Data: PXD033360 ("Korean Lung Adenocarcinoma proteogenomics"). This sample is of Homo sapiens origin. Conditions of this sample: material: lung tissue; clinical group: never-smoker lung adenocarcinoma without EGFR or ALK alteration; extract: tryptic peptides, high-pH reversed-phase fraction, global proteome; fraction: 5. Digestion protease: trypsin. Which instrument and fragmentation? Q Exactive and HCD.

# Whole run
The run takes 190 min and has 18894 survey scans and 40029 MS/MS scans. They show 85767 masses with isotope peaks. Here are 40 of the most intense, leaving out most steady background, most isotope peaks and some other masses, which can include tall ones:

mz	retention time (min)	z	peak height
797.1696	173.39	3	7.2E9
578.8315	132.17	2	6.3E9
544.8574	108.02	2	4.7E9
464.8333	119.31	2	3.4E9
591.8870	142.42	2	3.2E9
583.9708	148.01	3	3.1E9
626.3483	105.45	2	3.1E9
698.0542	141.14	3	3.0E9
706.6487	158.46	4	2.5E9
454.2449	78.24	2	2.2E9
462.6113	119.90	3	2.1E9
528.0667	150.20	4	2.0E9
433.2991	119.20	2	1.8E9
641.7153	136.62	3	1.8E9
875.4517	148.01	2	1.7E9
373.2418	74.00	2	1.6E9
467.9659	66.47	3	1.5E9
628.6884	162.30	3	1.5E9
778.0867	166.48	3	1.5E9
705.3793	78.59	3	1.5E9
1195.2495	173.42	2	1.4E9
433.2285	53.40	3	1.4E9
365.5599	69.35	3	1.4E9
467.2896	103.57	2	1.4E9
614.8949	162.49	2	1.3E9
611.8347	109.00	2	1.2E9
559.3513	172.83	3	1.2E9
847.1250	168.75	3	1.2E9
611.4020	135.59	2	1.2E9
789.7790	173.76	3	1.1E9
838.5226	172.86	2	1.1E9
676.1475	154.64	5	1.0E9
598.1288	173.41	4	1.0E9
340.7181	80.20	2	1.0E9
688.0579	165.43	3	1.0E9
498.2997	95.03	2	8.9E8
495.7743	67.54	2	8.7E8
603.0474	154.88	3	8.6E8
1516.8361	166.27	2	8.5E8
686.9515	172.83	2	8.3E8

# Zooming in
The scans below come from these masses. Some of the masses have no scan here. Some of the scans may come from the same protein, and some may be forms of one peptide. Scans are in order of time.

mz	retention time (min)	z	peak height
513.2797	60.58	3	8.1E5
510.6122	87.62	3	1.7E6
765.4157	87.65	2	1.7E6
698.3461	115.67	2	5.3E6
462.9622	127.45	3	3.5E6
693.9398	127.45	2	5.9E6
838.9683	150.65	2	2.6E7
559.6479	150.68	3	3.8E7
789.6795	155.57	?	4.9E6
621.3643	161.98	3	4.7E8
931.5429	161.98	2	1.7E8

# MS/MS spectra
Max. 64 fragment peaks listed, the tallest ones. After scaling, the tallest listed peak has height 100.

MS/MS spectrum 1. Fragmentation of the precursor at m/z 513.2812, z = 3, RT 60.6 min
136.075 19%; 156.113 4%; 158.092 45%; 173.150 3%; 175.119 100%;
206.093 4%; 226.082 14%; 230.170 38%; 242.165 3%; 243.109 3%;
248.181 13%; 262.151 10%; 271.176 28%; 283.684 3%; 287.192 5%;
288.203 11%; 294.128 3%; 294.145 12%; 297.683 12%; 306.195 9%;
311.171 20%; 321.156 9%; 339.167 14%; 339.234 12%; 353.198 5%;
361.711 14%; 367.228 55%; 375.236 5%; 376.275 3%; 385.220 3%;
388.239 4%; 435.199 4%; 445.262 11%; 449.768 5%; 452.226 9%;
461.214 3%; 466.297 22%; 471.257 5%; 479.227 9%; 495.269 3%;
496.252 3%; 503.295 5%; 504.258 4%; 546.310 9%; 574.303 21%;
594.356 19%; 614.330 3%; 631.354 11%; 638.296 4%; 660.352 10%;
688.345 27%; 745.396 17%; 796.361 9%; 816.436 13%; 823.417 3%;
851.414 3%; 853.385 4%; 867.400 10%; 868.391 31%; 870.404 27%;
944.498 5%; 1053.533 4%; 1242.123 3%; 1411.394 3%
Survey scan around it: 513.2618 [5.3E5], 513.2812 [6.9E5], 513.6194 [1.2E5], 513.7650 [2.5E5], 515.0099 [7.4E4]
Ranked matches:
#1 [+229.1629]-HVQQANQQLSR | 90%
Peak labels: 175.119 (y1), 262.151 (y2), 375.236 (y3), 503.295 (y4), 631.354 (y5), 745.396 (y6), 816.436 (y7), 944.498 (y8), 367.228 (b1), 466.297 (b2), 594.356 (b3), 297.683 (b3^2+), 361.711 (b4^2+), 158.092 (y1-NH3), 614.330 (y5-NH3), 353.198 (b4-NH3^2+), 339.234 (a1), 243.109 (int. NQ), 230.170 (cleaved tag)

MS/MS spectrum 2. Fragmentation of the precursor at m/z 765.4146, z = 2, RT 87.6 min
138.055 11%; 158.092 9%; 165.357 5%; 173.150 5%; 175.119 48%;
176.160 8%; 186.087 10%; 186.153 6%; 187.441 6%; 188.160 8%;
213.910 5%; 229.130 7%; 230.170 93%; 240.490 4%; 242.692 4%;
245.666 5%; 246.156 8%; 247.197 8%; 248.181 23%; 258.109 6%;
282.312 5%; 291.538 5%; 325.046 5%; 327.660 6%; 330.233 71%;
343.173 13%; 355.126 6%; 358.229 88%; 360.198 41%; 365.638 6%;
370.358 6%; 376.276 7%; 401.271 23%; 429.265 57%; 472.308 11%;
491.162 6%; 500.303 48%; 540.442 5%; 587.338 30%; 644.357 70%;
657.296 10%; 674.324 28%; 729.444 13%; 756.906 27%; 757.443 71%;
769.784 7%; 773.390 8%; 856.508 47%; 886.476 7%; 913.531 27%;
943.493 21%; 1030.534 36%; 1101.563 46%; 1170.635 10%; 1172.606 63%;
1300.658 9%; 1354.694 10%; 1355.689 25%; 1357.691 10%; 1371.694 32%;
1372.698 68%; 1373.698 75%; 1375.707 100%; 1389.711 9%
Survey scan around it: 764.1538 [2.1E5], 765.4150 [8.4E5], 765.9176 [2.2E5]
Ranked matches:
#1 [+229.1629]-QAASGLVGQENAR | 99%
Peak labels: 175.119 (y1), 246.156 (y2), 360.198 (y3), 674.324 (y6), 773.390 (y7), 886.476 (y8), 943.493 (y9), 1030.534 (y10), 1101.563 (y11), 1172.606 (y12), 358.229 (b1), 429.265 (b2), 500.303 (b3), 587.338 (b4), 644.357 (b5), 757.443 (b6), 856.508 (b7), 913.531 (b8), 1170.635 (b10), 158.092 (y1-NH3), 229.130 (y2-NH3), 343.173 (y3-NH3), 657.296 (y6-NH3), 330.233 (a1), 401.271 (a2), 472.308 (a3), 729.444 (a6), 756.906 (precursor-NH3^2+), 186.087 (int. GQ), 258.109 (int. QE), 230.170 (cleaved tag)

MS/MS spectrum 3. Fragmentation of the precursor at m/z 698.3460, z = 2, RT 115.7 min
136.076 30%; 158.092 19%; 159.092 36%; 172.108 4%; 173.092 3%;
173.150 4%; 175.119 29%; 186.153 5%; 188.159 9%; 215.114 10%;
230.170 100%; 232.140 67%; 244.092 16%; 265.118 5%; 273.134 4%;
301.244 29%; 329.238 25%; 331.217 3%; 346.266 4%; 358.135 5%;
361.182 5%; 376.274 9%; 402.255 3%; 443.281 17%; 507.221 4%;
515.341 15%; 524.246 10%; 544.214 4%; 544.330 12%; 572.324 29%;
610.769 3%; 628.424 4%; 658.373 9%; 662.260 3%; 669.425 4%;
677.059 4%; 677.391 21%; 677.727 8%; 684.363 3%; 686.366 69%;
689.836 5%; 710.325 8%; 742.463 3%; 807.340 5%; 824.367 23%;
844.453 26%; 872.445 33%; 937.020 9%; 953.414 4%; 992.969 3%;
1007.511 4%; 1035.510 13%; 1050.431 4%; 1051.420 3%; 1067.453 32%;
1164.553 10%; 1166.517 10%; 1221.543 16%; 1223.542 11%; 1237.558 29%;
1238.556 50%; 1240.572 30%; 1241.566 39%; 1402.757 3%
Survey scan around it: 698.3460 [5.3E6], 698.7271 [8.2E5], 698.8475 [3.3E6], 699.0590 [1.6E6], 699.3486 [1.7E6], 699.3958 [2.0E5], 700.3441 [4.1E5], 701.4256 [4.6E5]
Ranked matches:
#1 [+229.1629]-VNENWYEGR | 99%
Peak labels: 175.119 (y1), 232.140 (y2), 361.182 (y3), 524.246 (y4), 710.325 (y5), 824.367 (y6), 953.414 (y7), 1067.453 (y8), 329.238 (b1), 443.281 (b2), 572.324 (b3), 686.366 (b4), 872.445 (b5), 1035.510 (b6), 1164.553 (b7), 158.092 (y1-NH3), 215.114 (y2-NH3), 507.221 (y4-NH3), 807.340 (y6-NH3), 1050.431 (y8-NH3), 301.244 (a1), 544.330 (a3), 658.373 (a4), 844.453 (a5), 1007.511 (a6), 689.836 (precursor-NH3^2+), 244.092 (int. NE), 358.135 (int. NEN), 544.214 (int. NENW), 136.076 (imm(Y)), 159.092 (imm(W)), 230.170 (cleaved tag)

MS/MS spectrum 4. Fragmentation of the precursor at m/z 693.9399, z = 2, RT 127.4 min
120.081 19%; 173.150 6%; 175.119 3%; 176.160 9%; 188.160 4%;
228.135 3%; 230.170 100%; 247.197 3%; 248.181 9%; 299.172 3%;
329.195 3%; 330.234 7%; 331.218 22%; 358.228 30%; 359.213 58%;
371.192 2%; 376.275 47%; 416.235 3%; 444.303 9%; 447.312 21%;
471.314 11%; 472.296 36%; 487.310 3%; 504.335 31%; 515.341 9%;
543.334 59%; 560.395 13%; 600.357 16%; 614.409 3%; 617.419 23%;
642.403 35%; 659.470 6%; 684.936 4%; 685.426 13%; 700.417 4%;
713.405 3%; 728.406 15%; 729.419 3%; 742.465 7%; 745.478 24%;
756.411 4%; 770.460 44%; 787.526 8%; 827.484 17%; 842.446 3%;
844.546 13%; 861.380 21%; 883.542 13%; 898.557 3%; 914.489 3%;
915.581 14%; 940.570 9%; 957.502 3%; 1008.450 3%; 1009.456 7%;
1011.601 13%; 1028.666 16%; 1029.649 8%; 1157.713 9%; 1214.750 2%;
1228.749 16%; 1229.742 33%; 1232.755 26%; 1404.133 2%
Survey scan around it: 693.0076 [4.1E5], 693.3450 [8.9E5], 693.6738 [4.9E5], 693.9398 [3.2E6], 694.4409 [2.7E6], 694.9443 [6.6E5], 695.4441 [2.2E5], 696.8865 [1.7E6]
Ranked matches:
#1 [+229.1629]-ELAVQIQK[+229.1629] | 99%
Peak labels: 376.275 (y1), 504.335 (y2), 617.419 (y3), 745.478 (y4), 844.546 (y5), 915.581 (y6), 1028.666 (y7), 359.213 (b1), 472.296 (b2), 543.334 (b3), 642.403 (b4), 770.460 (b5), 883.542 (b6), 1011.601 (b7), 487.310 (y2-NH3), 898.557 (y6-NH3), 331.218 (a1), 444.303 (a2), 515.341 (a3), 614.409 (a4), 742.465 (a5), 684.936 (precursor-H2O^2+), 685.426 (precursor-NH3^2+), 228.135 (int. VQ), 299.172 (int. AVQ), 230.170 (cleaved tag)

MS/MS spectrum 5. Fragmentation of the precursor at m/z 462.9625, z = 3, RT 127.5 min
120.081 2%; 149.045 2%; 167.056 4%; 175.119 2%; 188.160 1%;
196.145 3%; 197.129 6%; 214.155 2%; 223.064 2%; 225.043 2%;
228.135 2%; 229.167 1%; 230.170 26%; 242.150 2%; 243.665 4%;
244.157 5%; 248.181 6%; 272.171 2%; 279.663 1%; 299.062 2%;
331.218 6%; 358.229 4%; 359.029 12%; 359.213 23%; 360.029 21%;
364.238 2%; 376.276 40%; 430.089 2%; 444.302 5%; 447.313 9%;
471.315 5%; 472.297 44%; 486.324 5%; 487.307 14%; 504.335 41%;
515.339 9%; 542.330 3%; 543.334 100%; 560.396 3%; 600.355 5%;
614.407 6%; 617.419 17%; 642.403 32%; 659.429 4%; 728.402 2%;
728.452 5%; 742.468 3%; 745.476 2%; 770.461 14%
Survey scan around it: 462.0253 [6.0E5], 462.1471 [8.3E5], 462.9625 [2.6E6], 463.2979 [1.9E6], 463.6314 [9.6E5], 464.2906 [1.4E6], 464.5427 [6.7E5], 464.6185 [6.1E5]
The same neutral mass as scan 4, in a different charge state and at about the same time. Shared peaks include that scan's b2, b3, b4, b5, y1, y2, y3 and y4.
Ranked matches:
#1 [+229.1629]-ELAVQIQK[+229.1629] | 99%
Peak labels: 376.276 (y1), 504.335 (y2), 617.419 (y3), 745.476 (y4), 359.213 (b1), 472.297 (b2), 543.334 (b3), 642.403 (b4), 770.461 (b5), 486.324 (y2-H2O), 487.307 (y2-NH3), 244.157 (y2-NH3^2+), 728.452 (y4-NH3), 331.218 (a1), 444.302 (a2), 515.339 (a3), 614.407 (a4), 742.468 (a5), 214.155 (int. QI-CO), 228.135 (int. VQ), 242.150 (int. QI), 230.170 (cleaved tag)

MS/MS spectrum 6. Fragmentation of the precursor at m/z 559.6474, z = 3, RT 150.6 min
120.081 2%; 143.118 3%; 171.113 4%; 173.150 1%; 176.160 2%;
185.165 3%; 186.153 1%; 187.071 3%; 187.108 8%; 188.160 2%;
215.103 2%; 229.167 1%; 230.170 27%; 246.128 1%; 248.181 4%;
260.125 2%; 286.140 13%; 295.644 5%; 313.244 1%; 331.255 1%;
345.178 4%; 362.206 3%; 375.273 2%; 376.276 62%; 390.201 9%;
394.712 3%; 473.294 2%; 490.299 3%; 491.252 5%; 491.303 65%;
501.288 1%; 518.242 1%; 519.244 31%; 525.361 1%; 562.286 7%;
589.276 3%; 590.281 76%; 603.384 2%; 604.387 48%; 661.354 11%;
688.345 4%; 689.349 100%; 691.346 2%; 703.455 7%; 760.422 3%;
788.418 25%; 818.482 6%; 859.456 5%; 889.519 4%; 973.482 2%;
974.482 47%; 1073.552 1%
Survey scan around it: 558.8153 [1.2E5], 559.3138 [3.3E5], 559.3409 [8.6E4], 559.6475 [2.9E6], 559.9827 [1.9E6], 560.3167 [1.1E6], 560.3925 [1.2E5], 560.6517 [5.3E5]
Ranked matches:
#1 [+229.1629]-C[+57.0215]EAVVADVLDK[+229.1629] | 99%
Peak labels: 376.276 (y1), 491.303 (y2), 604.387 (y3), 703.455 (y4), 818.482 (y5), 889.519 (y6), 390.201 (b1), 519.244 (b2), 590.281 (b3), 689.349 (b4), 788.418 (b5), 859.456 (b6), 974.482 (b7), 1073.552 (b8), 473.294 (y2-H2O), 362.206 (a1), 491.252 (a2), 562.286 (a3), 661.354 (a4), 760.422 (a5), 143.118 (int. AV-CO), 171.113 (int. AV), 187.071 (int. AD), 187.108 (int. DV-CO), 215.103 (int. DV), 286.140 (int. VAD), 230.170 (cleaved tag)

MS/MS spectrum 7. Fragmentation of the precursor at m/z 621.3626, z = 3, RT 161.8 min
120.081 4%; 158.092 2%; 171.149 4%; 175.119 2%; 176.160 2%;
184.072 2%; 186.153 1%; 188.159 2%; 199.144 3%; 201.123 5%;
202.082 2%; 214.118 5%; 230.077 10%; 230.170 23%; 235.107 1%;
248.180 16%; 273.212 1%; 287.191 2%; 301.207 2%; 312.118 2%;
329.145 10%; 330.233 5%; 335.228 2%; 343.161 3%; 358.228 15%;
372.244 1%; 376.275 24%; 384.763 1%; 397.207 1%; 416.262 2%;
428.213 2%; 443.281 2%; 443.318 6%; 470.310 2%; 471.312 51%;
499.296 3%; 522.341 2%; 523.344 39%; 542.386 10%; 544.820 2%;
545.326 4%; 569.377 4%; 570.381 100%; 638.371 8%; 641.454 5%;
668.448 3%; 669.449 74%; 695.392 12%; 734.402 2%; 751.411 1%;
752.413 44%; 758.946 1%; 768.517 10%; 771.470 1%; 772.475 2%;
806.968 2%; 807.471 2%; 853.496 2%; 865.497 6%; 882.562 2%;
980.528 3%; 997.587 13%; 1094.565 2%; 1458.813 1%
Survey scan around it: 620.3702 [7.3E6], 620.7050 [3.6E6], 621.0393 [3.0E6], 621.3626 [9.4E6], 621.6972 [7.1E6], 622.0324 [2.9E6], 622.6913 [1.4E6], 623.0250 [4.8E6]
Ranked matches:
#1 [+229.1629]-GALVVVNDLGGDFK[+229.1629] | 99%
Peak labels: 376.275 (y1), 523.344 (y2), 638.371 (y3), 695.392 (y4), 752.413 (y5), 865.497 (y6), 980.528 (y7), 1094.565 (y8), 287.191 (b1), 358.228 (b2), 471.312 (b3), 570.381 (b4), 669.449 (b5), 768.517 (b6), 882.562 (b7), 997.587 (b8), 734.402 (y5-H2O), 330.233 (a2), 443.318 (a3), 542.386 (a4), 641.454 (a5), 171.149 (int. VV-CO), 199.144 (int. VV), 202.082 (int. ND-CO), 214.118 (int. VN), 230.077 (int. ND), 329.145 (int. VND), 343.161 (int. NDL), 428.213 (int. VVND), 120.081 (imm(F)), 230.170 (cleaved tag)

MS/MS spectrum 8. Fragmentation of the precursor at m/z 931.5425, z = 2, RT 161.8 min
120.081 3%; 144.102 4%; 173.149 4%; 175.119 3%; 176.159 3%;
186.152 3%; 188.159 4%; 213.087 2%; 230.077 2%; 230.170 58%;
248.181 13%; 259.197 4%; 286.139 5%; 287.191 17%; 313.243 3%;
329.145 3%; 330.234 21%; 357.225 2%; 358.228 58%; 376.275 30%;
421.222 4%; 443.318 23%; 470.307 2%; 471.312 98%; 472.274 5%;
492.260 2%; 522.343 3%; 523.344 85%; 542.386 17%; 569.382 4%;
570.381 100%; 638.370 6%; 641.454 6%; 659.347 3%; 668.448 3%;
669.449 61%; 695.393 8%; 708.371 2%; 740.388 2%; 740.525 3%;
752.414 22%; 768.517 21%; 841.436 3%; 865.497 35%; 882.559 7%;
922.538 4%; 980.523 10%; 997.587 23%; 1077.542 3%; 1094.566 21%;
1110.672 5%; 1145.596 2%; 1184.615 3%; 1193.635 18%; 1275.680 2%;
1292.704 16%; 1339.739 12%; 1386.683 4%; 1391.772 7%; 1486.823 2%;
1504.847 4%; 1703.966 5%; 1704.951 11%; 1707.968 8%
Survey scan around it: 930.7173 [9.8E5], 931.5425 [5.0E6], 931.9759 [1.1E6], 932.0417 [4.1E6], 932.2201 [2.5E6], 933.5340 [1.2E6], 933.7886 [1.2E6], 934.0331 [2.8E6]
The same neutral mass as scan 7, in a different charge state and at about the same time. Shared peaks include that scan's y1, y2, y3, y4, y5, y6, y7 and y8.
Ranked matches:
#1 [+229.1629]-GALVVVNDLGGDFK[+229.1629] | 99%
Peak labels: 376.275 (y1), 523.344 (y2), 638.370 (y3), 695.393 (y4), 752.414 (y5), 865.497 (y6), 980.523 (y7), 1094.566 (y8), 1193.635 (y9), 1292.704 (y10), 1391.772 (y11), 1504.847 (y12), 287.191 (b1), 358.228 (b2), 471.312 (b3), 570.381 (b4), 669.449 (b5), 768.517 (b6), 882.559 (b7), 997.587 (b8), 1110.672 (b9), 1339.739 (b12), 1077.542 (y8-NH3), 1275.680 (y10-NH3), 259.197 (a1), 330.234 (a2), 443.318 (a3), 542.386 (a4), 641.454 (a5), 740.525 (a6), 922.538 (precursor-H2O^2+), 230.077 (int. ND), 286.139 (int. DLG), 329.145 (int. VND), 120.081 (imm(F)), 230.170 (cleaved tag)

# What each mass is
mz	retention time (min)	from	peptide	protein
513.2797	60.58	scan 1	[+229.1629]-HVQQANQQLSR	STX7
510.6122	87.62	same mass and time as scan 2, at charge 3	[+229.1629]-QAASGLVGQENAR	RUVBL1
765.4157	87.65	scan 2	[+229.1629]-QAASGLVGQENAR	RUVBL1
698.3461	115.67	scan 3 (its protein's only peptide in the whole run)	[+229.1629]-VNENWYEGR	SORBS3 (rests on one peptide)
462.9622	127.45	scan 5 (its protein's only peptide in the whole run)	[+229.1629]-ELAVQIQK[+229.1629]	EIF4A3 (rests on one peptide)
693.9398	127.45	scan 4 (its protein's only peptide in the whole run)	[+229.1629]-ELAVQIQK[+229.1629]	EIF4A3 (rests on one peptide)
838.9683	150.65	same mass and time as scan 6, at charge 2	[+229.1629]-C[+57.0215]EAVVADVLDK[+229.1629]	HSD17B4
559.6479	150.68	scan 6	[+229.1629]-C[+57.0215]EAVVADVLDK[+229.1629]	HSD17B4
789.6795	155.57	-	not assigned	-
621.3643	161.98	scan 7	[+229.1629]-GALVVVNDLGGDFK[+229.1629]	HSD17B4
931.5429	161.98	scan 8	[+229.1629]-GALVVVNDLGGDFK[+229.1629]	HSD17B4

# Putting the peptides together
- Scans 6, 7 and 8: 2 peptides of Peroxisomal multifunctional enzyme type 2 (HSD17B4, P51659). These scans cover residues 33-46 and 425-435 of its 736 residues.